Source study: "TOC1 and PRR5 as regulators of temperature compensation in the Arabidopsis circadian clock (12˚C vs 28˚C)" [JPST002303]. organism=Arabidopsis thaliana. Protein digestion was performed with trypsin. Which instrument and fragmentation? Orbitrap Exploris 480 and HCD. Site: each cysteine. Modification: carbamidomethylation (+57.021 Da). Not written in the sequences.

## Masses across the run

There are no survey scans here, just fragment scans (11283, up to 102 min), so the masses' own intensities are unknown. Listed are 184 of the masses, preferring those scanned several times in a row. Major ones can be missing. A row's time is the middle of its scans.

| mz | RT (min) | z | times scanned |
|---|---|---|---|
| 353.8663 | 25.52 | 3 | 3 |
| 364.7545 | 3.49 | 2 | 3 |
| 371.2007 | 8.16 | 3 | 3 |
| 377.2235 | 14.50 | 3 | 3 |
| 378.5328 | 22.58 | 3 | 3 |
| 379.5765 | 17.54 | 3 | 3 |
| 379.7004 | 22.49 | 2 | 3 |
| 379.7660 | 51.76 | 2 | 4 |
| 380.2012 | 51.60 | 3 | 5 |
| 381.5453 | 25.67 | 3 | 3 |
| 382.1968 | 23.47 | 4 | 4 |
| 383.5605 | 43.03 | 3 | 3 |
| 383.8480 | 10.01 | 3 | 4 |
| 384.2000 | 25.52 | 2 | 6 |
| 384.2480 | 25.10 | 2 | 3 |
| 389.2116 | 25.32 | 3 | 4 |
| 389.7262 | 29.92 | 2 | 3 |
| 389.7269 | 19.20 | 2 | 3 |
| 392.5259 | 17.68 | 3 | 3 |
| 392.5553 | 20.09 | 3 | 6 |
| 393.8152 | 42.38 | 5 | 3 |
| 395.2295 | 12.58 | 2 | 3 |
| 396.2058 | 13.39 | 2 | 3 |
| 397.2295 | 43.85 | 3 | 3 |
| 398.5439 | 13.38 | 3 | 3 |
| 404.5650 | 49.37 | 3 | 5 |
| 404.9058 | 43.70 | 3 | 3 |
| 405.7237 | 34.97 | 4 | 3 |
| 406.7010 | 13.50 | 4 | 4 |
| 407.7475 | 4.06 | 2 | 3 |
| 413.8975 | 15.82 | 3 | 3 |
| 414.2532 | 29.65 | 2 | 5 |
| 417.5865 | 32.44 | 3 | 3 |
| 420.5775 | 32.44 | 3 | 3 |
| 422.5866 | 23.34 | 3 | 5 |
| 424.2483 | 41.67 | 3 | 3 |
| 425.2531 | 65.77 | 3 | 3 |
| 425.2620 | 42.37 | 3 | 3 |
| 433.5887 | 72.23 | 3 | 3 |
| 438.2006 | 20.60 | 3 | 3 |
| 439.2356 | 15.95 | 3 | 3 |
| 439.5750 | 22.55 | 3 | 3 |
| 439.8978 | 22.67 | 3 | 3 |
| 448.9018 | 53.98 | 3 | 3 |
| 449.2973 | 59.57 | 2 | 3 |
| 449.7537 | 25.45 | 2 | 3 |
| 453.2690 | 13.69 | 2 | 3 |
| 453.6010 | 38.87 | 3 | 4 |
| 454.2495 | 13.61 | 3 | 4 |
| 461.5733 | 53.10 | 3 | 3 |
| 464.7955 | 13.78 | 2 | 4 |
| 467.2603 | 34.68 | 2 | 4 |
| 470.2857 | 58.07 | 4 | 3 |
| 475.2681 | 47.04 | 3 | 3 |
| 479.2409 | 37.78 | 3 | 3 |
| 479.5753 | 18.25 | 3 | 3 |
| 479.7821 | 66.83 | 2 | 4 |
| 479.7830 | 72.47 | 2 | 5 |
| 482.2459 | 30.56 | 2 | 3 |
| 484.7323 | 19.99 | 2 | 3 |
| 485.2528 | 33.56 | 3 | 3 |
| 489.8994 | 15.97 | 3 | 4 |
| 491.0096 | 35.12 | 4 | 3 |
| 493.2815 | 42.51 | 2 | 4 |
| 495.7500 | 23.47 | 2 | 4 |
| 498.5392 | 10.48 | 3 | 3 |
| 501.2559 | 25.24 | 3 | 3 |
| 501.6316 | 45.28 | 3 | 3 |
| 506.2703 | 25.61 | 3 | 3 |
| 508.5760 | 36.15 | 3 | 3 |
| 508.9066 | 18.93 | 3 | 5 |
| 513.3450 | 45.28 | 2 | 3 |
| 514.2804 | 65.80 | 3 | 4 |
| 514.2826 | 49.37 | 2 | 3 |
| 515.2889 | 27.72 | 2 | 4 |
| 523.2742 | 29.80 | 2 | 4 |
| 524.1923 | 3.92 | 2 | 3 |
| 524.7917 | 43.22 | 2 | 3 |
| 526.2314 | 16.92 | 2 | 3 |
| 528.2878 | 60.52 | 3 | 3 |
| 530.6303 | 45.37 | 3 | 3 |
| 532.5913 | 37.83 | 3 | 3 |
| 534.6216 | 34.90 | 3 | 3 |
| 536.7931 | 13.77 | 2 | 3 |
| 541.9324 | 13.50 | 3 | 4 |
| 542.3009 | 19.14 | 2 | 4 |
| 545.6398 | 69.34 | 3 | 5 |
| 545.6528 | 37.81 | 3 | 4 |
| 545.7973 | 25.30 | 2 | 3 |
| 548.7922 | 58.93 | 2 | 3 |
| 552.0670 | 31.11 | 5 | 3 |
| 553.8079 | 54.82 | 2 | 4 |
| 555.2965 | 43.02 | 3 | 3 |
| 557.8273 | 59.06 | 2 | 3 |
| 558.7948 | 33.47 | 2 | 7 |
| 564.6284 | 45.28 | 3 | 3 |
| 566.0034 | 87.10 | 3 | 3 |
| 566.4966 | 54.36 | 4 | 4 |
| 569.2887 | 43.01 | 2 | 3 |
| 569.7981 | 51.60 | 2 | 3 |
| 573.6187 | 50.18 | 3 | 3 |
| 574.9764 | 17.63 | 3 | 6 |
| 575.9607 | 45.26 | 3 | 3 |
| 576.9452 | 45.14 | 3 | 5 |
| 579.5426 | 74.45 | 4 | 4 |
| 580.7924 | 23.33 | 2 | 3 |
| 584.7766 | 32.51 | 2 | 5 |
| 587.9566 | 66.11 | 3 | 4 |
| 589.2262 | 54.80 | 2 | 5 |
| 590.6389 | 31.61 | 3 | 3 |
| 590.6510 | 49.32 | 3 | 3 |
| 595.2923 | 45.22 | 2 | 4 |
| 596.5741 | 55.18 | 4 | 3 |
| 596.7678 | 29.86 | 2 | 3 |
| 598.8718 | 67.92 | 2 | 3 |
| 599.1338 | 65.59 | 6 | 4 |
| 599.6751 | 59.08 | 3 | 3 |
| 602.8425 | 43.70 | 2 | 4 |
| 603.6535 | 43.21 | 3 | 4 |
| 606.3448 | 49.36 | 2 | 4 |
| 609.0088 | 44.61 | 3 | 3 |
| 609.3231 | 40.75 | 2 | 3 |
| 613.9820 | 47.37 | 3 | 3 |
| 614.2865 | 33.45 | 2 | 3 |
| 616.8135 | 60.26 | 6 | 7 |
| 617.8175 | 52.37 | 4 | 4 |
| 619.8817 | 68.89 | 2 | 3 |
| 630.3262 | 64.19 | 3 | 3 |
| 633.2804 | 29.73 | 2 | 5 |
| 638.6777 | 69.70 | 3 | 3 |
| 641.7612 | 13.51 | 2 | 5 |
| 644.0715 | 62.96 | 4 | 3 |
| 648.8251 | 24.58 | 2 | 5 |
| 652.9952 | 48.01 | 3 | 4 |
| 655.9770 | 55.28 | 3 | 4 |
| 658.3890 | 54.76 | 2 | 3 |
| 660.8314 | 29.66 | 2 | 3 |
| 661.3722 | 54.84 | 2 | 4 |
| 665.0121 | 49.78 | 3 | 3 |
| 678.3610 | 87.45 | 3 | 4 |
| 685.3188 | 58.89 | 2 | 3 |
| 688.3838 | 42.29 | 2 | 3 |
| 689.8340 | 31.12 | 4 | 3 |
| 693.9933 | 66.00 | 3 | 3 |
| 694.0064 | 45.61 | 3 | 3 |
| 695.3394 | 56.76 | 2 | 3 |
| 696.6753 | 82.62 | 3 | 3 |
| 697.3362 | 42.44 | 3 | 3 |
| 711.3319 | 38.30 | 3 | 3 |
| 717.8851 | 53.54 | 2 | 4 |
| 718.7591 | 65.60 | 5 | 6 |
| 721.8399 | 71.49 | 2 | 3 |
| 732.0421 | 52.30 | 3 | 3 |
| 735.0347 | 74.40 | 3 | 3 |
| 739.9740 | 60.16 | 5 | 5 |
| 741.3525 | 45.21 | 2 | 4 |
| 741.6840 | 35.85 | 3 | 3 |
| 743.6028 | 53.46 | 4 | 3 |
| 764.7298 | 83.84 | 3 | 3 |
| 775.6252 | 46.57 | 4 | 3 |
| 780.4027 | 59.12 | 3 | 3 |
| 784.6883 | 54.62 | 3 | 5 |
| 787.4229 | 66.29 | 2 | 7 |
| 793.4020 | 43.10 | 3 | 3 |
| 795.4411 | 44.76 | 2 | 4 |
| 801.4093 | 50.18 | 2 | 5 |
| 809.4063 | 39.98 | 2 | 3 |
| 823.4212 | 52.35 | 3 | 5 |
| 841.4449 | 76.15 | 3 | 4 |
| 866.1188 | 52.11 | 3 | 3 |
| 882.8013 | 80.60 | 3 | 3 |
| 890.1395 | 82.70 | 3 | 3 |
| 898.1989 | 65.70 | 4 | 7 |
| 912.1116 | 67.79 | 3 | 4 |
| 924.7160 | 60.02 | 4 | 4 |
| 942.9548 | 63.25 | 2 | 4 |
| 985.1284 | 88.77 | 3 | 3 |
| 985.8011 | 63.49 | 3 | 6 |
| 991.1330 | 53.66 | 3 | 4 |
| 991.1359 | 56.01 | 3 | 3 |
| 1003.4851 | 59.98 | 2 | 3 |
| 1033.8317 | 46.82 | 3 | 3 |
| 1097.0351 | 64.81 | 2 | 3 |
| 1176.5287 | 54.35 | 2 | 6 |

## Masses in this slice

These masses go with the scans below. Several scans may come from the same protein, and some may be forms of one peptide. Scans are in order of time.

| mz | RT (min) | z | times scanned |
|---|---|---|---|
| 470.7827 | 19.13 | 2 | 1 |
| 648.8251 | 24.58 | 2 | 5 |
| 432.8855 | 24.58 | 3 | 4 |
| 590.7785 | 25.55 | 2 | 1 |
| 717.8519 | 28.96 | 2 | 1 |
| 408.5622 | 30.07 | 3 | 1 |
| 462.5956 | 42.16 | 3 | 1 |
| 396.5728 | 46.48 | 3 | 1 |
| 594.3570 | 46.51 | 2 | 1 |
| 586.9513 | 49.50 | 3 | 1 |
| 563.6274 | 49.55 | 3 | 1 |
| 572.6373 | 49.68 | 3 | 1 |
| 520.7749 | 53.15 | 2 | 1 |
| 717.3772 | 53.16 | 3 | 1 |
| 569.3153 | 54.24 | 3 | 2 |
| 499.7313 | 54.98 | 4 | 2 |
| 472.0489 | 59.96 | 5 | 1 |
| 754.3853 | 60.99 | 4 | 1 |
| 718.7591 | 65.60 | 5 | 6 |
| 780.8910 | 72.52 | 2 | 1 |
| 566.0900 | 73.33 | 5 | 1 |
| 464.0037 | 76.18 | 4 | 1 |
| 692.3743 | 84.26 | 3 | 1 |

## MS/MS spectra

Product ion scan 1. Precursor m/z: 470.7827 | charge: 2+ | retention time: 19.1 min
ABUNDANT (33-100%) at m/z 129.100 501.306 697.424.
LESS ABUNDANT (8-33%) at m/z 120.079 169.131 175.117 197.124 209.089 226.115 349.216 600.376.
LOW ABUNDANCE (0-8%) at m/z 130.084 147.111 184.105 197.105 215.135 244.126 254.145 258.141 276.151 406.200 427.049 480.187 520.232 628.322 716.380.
Matched peaks: nothing assigned
Proposed peptides: no confident match

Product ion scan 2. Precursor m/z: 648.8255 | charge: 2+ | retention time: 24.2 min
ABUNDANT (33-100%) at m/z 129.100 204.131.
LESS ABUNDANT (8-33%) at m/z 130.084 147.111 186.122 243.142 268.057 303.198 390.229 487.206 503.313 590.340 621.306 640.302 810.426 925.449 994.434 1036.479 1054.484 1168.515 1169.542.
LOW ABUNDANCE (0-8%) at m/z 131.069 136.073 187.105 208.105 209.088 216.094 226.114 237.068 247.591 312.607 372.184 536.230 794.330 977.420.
Matched peaks: 129.100: y(1)-H2O, 204.131: y(2), 925.449: y(9), 810.426: y(8), 390.229: y(4), 487.206: b(4), 147.111: y(1), 303.198: y(3), 1054.484: y(10), 590.340: y(6), 243.142: b(2), 503.313: y(5), 130.084: y(1)-NH3, 994.434: b(9), 640.302: p-NH3^2+, 186.122: y(2)-H2O, 1036.479: y(10)-H2O, 187.105: y(2)-NH3, 372.184: b(3), 794.330: b(7), 226.114: b(2)-NH3, 136.073: Imm-Y
Proposed peptides:
- KNEDGYSLSVGK | firm

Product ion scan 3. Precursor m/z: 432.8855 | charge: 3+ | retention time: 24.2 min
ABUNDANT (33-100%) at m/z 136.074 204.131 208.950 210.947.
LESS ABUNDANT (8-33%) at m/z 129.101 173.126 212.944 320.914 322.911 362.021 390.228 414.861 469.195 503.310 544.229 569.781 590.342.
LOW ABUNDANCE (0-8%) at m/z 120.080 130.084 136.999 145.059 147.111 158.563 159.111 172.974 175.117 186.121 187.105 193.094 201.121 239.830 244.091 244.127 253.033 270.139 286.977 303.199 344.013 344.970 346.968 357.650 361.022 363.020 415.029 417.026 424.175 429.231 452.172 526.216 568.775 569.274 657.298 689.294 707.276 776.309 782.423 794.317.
The same neutral mass as scan 2, in a different charge state and at about the same time. Recurring here: scan 2's b(7), y(1), y(2), y(3), y(4), y(5) and y(6).
Matched peaks: 136.074: Imm-Y, 204.131: y(2), 129.101: y(1)-H2O, 390.228: y(4), 590.342: y(6), 544.229: b(5), 503.310: y(5), 469.195: b(4)-H2O, 147.111: y(1), 186.121: y(2)-H2O, 303.199: y(3), 187.105: y(2)-NH3, 794.317: b(7), 526.216: b(5)-H2O, 130.084: y(1)-NH3, 776.309: b(7)-H2O, 244.127: int(SVG)
Proposed peptides:
- KNEDGYSLSVGK | firm

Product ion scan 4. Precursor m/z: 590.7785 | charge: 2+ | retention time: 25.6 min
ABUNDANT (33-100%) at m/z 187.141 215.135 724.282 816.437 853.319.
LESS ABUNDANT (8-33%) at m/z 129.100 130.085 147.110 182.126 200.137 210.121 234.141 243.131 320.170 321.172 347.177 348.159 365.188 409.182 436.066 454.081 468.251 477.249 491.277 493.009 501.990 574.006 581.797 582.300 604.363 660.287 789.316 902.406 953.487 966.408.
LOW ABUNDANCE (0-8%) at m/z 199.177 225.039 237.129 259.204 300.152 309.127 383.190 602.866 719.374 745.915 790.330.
Matched peaks: 187.141: a(2), 215.135: b(2), 966.408: y(8), 147.110: y(1), 130.085: y(1)-NH3, 234.141: y(2)
Proposed peptides:
- LTVTEDQCSK | speculative

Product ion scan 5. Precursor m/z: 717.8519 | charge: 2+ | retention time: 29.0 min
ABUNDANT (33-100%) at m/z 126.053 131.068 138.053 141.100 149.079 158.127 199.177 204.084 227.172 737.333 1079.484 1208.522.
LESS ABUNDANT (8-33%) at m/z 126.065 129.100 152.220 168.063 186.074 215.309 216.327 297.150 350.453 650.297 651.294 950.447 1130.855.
Matched peaks: 737.333: y(7), 199.177: a(2), 227.172: b(2), 1208.522: y(11), 1079.484: y(10), 950.447: y(9), 650.297: y(6)
Proposed peptides:
- ILEENVSSSTAER | good

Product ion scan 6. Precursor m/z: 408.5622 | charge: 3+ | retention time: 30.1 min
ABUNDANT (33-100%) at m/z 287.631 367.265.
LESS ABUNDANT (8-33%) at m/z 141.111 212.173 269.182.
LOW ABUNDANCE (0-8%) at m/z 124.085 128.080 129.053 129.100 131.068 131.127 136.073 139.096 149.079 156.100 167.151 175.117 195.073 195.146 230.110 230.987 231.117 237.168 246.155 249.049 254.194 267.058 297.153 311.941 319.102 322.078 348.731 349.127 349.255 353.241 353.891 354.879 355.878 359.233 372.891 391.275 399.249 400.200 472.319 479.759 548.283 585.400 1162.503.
Matched peaks: 548.283: y(8)^2+, 175.117: y(1), 479.759: y(7)^2+
Proposed peptides:
- KHNVRDWLR | speculative

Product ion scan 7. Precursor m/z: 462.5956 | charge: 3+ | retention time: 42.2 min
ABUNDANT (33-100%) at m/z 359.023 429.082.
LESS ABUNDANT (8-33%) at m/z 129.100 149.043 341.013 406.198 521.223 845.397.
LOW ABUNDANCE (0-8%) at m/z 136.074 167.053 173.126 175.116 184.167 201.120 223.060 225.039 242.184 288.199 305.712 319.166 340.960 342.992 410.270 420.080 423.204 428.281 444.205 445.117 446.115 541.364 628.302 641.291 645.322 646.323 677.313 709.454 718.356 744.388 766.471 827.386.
Matched peaks: 521.223: y(5), 845.397: y(9), 406.198: y(4), 766.471: b(8), 175.116: y(1), 173.126: a(2), 319.166: y(3), 541.364: b(5), 677.313: y(7), 201.120: b(2), 827.386: y(9)-H2O, 423.204: y(9)^2+, 709.454: b(7)
Proposed peptides:
- ISLKVPAGVDSGSR | firm

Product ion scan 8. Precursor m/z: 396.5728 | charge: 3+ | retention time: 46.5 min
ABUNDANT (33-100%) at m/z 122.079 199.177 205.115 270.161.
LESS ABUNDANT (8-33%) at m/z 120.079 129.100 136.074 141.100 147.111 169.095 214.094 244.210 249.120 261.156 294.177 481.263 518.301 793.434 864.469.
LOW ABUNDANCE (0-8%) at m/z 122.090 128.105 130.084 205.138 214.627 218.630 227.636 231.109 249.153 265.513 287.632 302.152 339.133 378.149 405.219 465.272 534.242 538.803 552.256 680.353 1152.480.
Matched peaks: 199.177: a(2), 129.100: y(1)-H2O, 481.263: y(8)^2+, 120.079: Imm-F, 793.434: y(6), 864.469: y(7), 147.111: y(1), 294.177: y(2), 552.256: y(4), 680.353: y(5), 130.084: y(1)-NH3, 534.242: y(4)-H2O
Proposed peptides:
- IIPALKEEFK | firm

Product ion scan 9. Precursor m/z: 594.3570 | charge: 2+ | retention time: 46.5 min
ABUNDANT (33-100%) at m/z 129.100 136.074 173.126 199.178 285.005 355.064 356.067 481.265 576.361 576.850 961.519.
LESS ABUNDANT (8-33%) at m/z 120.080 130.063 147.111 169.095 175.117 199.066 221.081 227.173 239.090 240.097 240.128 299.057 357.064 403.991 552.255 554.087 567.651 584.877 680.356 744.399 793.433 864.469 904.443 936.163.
Same neutral mass as scan 8, at another charge and at about the same time. Shared peaks include scan 8's y(1), y(4), y(5), y(6), y(7) and y(8)^2+.
Matched peaks: 481.265: y(8)^2+, 961.519: y(8), 199.178: a(2), 129.100: y(1)-H2O, 147.111: y(1), 120.080: Imm-F, 680.356: y(5), 864.469: y(7), 793.433: y(6), 227.173: b(2), 552.255: y(4)
Proposed peptides:
- IIPALKEEFK | firm

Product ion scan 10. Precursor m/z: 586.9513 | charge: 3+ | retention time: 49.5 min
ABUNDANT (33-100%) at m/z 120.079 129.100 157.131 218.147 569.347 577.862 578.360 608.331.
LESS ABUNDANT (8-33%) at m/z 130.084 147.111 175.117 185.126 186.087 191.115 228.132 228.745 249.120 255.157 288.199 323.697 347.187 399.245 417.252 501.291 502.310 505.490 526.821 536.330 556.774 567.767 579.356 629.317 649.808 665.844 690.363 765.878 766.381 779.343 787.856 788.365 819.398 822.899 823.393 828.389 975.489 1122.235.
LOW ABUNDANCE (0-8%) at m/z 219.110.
Matched peaks: 120.079: Imm-F, 157.131: a(2), 218.147: y(2), 129.100: y(1)-H2O, 975.489: y(9), 185.126: b(2), 556.774: y(10)^2+, 788.365: y(14)^2+ M+1, 147.111: y(1), 819.398: y(7), 787.856: y(14)^2+, 347.187: y(3), 130.084: y(1)-NH3, 649.808: y(12)^2+, 191.115: int(AF-CO), 690.363: y(6), 779.343: y(14)-NH3^2+, 219.110: int(AF)
Proposed peptides:
- LAFEEGHGVETLEEAK | good

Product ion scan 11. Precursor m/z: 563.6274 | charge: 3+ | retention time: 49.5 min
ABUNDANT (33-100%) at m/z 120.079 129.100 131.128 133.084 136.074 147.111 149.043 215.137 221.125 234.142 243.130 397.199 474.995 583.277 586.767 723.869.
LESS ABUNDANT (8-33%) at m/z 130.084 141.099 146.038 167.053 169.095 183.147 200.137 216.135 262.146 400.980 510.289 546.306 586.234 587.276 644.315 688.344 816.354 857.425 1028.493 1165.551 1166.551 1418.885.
Matched peaks: 215.137: a(2), 243.130: b(2), 129.100: y(1)-H2O, 234.142: y(2), 397.199: y(3), 583.277: y(10)^2+, 136.074: Imm-Y, 147.111: y(1), 723.869: y(13)^2+, 1028.493: y(9), 688.344: y(12)^2+, 1166.551: y(10) M+1, 510.289: y(4), 130.084: y(1)-NH3, 1165.551: y(10)
Proposed peptides:
- IEAPIHSSNVMLYSK | firm

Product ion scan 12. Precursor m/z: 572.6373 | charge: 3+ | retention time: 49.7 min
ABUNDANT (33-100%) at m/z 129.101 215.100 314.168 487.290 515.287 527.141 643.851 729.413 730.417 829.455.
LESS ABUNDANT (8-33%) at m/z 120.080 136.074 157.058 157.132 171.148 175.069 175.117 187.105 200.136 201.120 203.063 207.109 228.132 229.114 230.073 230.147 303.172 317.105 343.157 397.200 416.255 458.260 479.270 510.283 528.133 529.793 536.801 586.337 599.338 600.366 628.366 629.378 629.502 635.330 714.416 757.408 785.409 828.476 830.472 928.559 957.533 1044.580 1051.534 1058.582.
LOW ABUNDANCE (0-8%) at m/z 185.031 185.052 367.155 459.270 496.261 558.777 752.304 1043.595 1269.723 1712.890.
Matched peaks: 487.290: y(4), 643.851: y(11)^2+, 175.117: y(1), 416.255: y(3), 317.105: b(3), 957.533: y(8), 203.063: b(2), 714.416: y(6), 175.069: a(2), 529.793: y(9)^2+, 1058.582: y(9), 586.337: y(10)^2+, 479.270: y(8)^2+, 757.408: y(13)^2+, 635.330: y(11)-NH3^2+, 303.172: y(2), 343.157: int(DNI), 185.052: b(2)-H2O
Proposed peptides:
- SDNIDLTKDNLALQR | firm
Another precursor seems to contribute: VDVVTLGPSVR (2+), giving 215.100: b(2), 314.168: b(3), 515.287: y(5), 628.366: y(6), 729.413: y(7)

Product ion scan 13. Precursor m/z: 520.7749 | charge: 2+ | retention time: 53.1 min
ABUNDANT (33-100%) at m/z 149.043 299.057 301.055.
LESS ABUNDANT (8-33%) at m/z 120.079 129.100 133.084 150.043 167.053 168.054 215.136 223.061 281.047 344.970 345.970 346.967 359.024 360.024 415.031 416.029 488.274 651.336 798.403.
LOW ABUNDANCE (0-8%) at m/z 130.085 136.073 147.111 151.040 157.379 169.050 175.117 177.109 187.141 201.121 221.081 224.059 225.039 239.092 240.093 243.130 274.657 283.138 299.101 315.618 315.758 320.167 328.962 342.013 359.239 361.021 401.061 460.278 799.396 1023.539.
Matched peaks: 120.079: Imm-F, 215.136: a(2), 651.336: y(5), 798.403: y(6), 488.274: y(4), 136.073: Imm-Y, 175.117: y(1), 359.239: y(3), 243.130: b(2)
Proposed peptides:
- EIFYEIAR | good

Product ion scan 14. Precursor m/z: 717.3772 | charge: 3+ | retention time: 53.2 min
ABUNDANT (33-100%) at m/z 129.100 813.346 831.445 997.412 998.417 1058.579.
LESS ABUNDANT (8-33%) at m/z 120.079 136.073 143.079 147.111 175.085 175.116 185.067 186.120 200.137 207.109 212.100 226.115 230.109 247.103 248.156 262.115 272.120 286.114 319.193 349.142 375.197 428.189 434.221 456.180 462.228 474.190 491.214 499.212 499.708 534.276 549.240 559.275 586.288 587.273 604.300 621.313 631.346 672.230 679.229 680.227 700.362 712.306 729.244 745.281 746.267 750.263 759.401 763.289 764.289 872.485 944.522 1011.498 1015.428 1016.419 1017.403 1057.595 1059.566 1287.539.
Matched peaks: 759.401: y(6), 872.485: y(7), 1057.595: y(9), 226.115: b(2)-NH3, 136.073: Imm-Y, 631.346: y(5), 1011.498: y(18)^2+, 175.116: y(1)
Proposed peptides:
- KNEDGYSLSVGKIQQSLQR | good
Another precursor seems to contribute: AASFNIIPSSTGAAK (2+), giving 143.079: b(2), 147.111: y(1), 230.109: b(3), 604.300: b(6), 621.313: y(7), 831.445: y(9), 944.522: y(10)

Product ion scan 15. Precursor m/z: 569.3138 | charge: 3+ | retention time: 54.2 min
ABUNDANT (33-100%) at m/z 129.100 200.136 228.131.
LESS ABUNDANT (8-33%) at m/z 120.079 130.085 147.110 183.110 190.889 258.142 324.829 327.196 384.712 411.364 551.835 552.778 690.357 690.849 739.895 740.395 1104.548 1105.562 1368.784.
Matched peaks: 129.100: y(1)-H2O, 200.136: a(2), 228.131: b(2), 120.079: Imm-F, 1104.548: y(9), 690.357: y(11)^2+, 147.110: y(1), 740.395: y(12)^2+ M+1, 739.895: y(12)^2+, 552.778: y(9)^2+, 130.085: y(1)-NH3, 258.142: y(2)-H2O, 327.196: b(3)
Proposed peptides:
- NLVFKPDREALFEK | good

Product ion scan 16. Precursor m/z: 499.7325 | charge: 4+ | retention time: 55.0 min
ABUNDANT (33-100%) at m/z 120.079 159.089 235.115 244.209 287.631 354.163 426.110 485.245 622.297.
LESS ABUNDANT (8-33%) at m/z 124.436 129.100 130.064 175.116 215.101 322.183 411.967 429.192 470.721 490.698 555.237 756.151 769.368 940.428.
Matched peaks: 354.163: b(3)-H2O, 235.115: b(2), 485.245: y(3), 159.089: Imm-W, 622.297: y(4), 120.079: Imm-F, 940.428: y(7), 429.192: b(4), 322.183: y(2), 769.368: y(5), 175.116: y(1), 470.721: y(7)^2+, 555.237: y(8)-NH3^2+, 215.101: b(4)^2+
Proposed peptides:
- HPHGPSEQWGNFHYFR | good

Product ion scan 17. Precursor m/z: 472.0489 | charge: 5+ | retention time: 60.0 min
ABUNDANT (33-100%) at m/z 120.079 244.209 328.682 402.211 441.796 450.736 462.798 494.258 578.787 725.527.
Matched peaks: 120.079: Imm-F, 450.736: y(9)^2+, 402.211: y(8)^2+, 328.682: y(7)^2+, 494.258: y(10)^2+
Proposed peptides:
- LDSQKHIDFALTSPFGGGRPGR | tentative

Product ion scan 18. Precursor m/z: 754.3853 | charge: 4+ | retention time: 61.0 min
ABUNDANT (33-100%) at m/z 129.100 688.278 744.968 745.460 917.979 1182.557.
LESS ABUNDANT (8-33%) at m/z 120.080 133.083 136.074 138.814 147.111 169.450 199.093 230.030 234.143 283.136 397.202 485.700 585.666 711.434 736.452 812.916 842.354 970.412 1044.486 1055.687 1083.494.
Against scan 11, this peptide measures about 1325.65 Da heavier. Shared peaks include scan 11's y(1), y(2) and y(3).
Matched peaks: 129.100: y(1)-H2O, 688.278: b(6), 1182.557: b(11), 136.074: Imm-Y, 970.412: b(9), 1083.494: b(10), 1044.486: y(9), 842.354: b(8), 234.143: y(2), 283.136: int(PGQ), 147.111: y(1), 397.202: y(3), 485.700: b(9)^2+
Proposed peptides:
- SREEGEPGQIVKIEAPIHSSNVM[Oxidation]LYSK | good

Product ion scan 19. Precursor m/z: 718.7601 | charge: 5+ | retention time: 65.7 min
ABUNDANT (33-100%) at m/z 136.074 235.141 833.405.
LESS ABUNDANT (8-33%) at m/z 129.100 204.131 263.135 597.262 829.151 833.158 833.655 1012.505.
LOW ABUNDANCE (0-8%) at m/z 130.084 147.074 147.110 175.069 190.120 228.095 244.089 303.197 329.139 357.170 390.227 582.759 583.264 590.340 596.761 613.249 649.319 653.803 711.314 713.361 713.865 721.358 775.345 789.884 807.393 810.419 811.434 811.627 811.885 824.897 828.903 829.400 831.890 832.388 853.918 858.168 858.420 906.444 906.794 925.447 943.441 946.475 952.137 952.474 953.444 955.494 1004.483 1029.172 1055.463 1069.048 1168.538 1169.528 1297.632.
Against scan 2, this peptide measures about 2293.13 Da heavier. The peaks in common include that scan's y(1), y(2), y(3), y(4), y(6), y(8) and y(9).
Matched peaks: 136.074: Imm-Y, 235.141: a(2), 263.135: b(2), 204.131: y(2), 129.100: y(1)-H2O, 810.419: y(8), 303.197: y(3), 390.227: y(4), 147.110: y(1), 925.447: y(9), 1168.538: y(11), 590.340: y(6), 147.074: int(SS-CO), 175.069: int(SS), 357.170: int(IDQ), 130.084: y(1)-NH3, 953.444: b(18)-H2O^2+, 244.089: int(DQ)
Proposed peptides:
- YVSSATEHSAIGNHIDQLIEKKNEDGYSLSVGK | good

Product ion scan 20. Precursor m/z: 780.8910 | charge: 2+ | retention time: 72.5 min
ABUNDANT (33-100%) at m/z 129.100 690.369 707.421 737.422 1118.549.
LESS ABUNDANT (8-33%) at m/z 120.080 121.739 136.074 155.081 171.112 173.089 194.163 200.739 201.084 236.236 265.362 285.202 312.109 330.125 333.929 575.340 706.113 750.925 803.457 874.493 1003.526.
Matched peaks: 1118.549: y(10), 690.369: y(6), 330.125: b(3), 874.493: y(8), 201.084: b(2), 1003.526: y(9), 575.340: y(5), 803.457: y(7), 173.089: a(2)
Proposed peptides:
- EAEIDEALDISSIR | firm

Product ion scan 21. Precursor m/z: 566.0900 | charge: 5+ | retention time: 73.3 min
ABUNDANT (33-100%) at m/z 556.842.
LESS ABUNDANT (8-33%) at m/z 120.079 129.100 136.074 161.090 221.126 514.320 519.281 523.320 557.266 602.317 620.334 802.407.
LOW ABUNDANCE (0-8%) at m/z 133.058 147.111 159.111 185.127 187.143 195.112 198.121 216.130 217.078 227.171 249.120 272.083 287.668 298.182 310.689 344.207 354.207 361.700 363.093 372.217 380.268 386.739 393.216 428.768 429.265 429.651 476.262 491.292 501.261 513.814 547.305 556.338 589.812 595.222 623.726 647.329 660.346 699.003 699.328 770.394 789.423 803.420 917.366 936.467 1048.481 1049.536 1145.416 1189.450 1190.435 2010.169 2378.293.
Matched peaks: 129.100: y(1)-H2O, 120.079: Imm-F, 620.334: b(6), 519.281: b(5), 802.407: y(14)^2+, 602.317: b(6)-H2O, 147.111: y(1), 372.217: b(4), 789.423: y(7), 1049.536: y(9), 393.216: y(10)^3+, 936.467: y(8), 547.305: y(5), 476.262: y(4), 354.207: b(4)-H2O, 491.292: a(5)
Proposed peptides:
- KGVSFTIDCSKPVDDKIM[Oxidation]EIASLEK | good

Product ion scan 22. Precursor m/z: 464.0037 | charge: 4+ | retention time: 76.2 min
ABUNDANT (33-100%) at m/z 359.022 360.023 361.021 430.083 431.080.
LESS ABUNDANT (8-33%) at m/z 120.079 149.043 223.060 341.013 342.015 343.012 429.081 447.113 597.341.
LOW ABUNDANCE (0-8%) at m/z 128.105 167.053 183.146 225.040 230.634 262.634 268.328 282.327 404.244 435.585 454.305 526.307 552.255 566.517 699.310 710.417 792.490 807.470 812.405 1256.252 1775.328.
Matched peaks: 120.079: Imm-F, 597.341: y(5), 404.244: y(7)^2+, 807.470: y(7), 710.417: y(6), 552.255: b(5), 699.310: b(6), 812.405: b(7), 526.307: y(4)
Proposed peptides:
- M[Oxidation]GHPIFLFSPLAIHTR | good

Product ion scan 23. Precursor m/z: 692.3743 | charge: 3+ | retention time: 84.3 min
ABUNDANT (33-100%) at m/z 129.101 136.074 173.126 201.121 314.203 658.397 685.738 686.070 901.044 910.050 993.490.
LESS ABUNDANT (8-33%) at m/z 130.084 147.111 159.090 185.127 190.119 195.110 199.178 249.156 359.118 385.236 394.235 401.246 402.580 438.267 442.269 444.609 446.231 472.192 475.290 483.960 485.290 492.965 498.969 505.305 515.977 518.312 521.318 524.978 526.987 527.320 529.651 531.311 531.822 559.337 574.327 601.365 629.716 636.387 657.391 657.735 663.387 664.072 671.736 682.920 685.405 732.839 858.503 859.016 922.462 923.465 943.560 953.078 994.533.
Matched peaks: 173.126: a(2), 129.101: y(1)-H2O, 201.121: b(2), 993.490: y(9), 136.074: Imm-Y, 314.203: b(3), 385.236: b(4), 195.110: y(3)^2+, 574.327: y(5), 446.231: y(4), 359.118: int(DEN), 923.465: y(8) M+1, 922.462: y(8), 994.533: y(18)^2+, 147.111: y(1), 130.084: y(1)-NH3
Proposed peptides:
- SLLALLDENIANAYKGNQK | good

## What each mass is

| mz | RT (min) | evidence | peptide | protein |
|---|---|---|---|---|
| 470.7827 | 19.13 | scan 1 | unknown | - |
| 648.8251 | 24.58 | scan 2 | KNEDGYSLSVGK | APRR5 |
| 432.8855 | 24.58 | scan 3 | KNEDGYSLSVGK | APRR5 |
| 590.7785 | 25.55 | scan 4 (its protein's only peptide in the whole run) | LTVTEDQCSK (only a guess) | F9C16.9 (Q9LP09), if the peptide is right (rests on one peptide) |
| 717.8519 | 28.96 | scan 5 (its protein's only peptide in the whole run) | ILEENVSSSTAER | HULK2 (rests on one peptide) |
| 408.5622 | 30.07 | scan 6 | KHNVRDWLR (only a guess) | RPL22B (or a close relative), if the peptide is right |
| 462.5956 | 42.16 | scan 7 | ISLKVPAGVDSGSR | DJA6 |
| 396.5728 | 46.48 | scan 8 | IIPALKEEFK | RPL5 |
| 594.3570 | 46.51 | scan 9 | IIPALKEEFK | RPL5 |
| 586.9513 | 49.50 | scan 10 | LAFEEGHGVETLEEAK | Pyridoxamine 5'-phosphate oxidase family protein (Q8L637) |
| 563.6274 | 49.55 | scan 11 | IEAPIHSSNVMLYSK | RPL24 |
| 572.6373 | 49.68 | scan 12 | SDNIDLTKDNLALQR | HSP70-9 |
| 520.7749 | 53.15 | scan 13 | EIFYEIAR | RABF2B |
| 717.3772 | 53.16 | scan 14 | KNEDGYSLSVGKIQQSLQR | APRR5 |
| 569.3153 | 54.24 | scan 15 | NLVFKPDREALFEK | CURT1B |
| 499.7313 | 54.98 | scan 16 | HPHGPSEQWGNFHYFR | Pyridoxamine 5'-phosphate oxidase family protein (Q8L637) |
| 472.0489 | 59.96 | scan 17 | LDSQKHIDFALTSPFGGGRPGR (uncertain) | RPS9B, if the peptide is right |
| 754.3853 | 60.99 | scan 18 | SREEGEPGQIVKIEAPIHSSNVM[Oxidation]LYSK | RPL24 |
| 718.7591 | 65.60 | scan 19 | YVSSATEHSAIGNHIDQLIEKKNEDGYSLSVGK | APRR5 |
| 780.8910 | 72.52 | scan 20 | EAEIDEALDISSIR | IF3-2 |
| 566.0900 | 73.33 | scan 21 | KGVSFTIDCSKPVDDKIM[Oxidation]EIASLEK | RPL22B (or a close relative) |
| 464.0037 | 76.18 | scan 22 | M[Oxidation]GHPIFLFSPLAIHTR | Pyridoxamine 5'-phosphate oxidase family protein (Q8L637) |
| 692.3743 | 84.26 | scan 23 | SLLALLDENIANAYKGNQK | Dimethylallyl, adenosine tRNA methylthiotransferase (Q8VY70) |

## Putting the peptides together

- Scans 2, 3, 14 and 19: 3 peptides of Two-component response regulator-like APRR5 (APRR5, Q6LA42). These scans cover residues 470-509 of its 558 residues.
- Scans 10, 16 and 22: 3 peptides of Pyridoxamine 5'-phosphate oxidase family protein (At3g21140, Q8L637). These scans cover residues 186-201, 251-266 and 356-371 of its 387 residues.
- Scans 11 and 18: 2 peptides of Large ribosomal subunit protein uL24c (RPL24, P92959). These scans cover residues 117-143 of its 198 residues.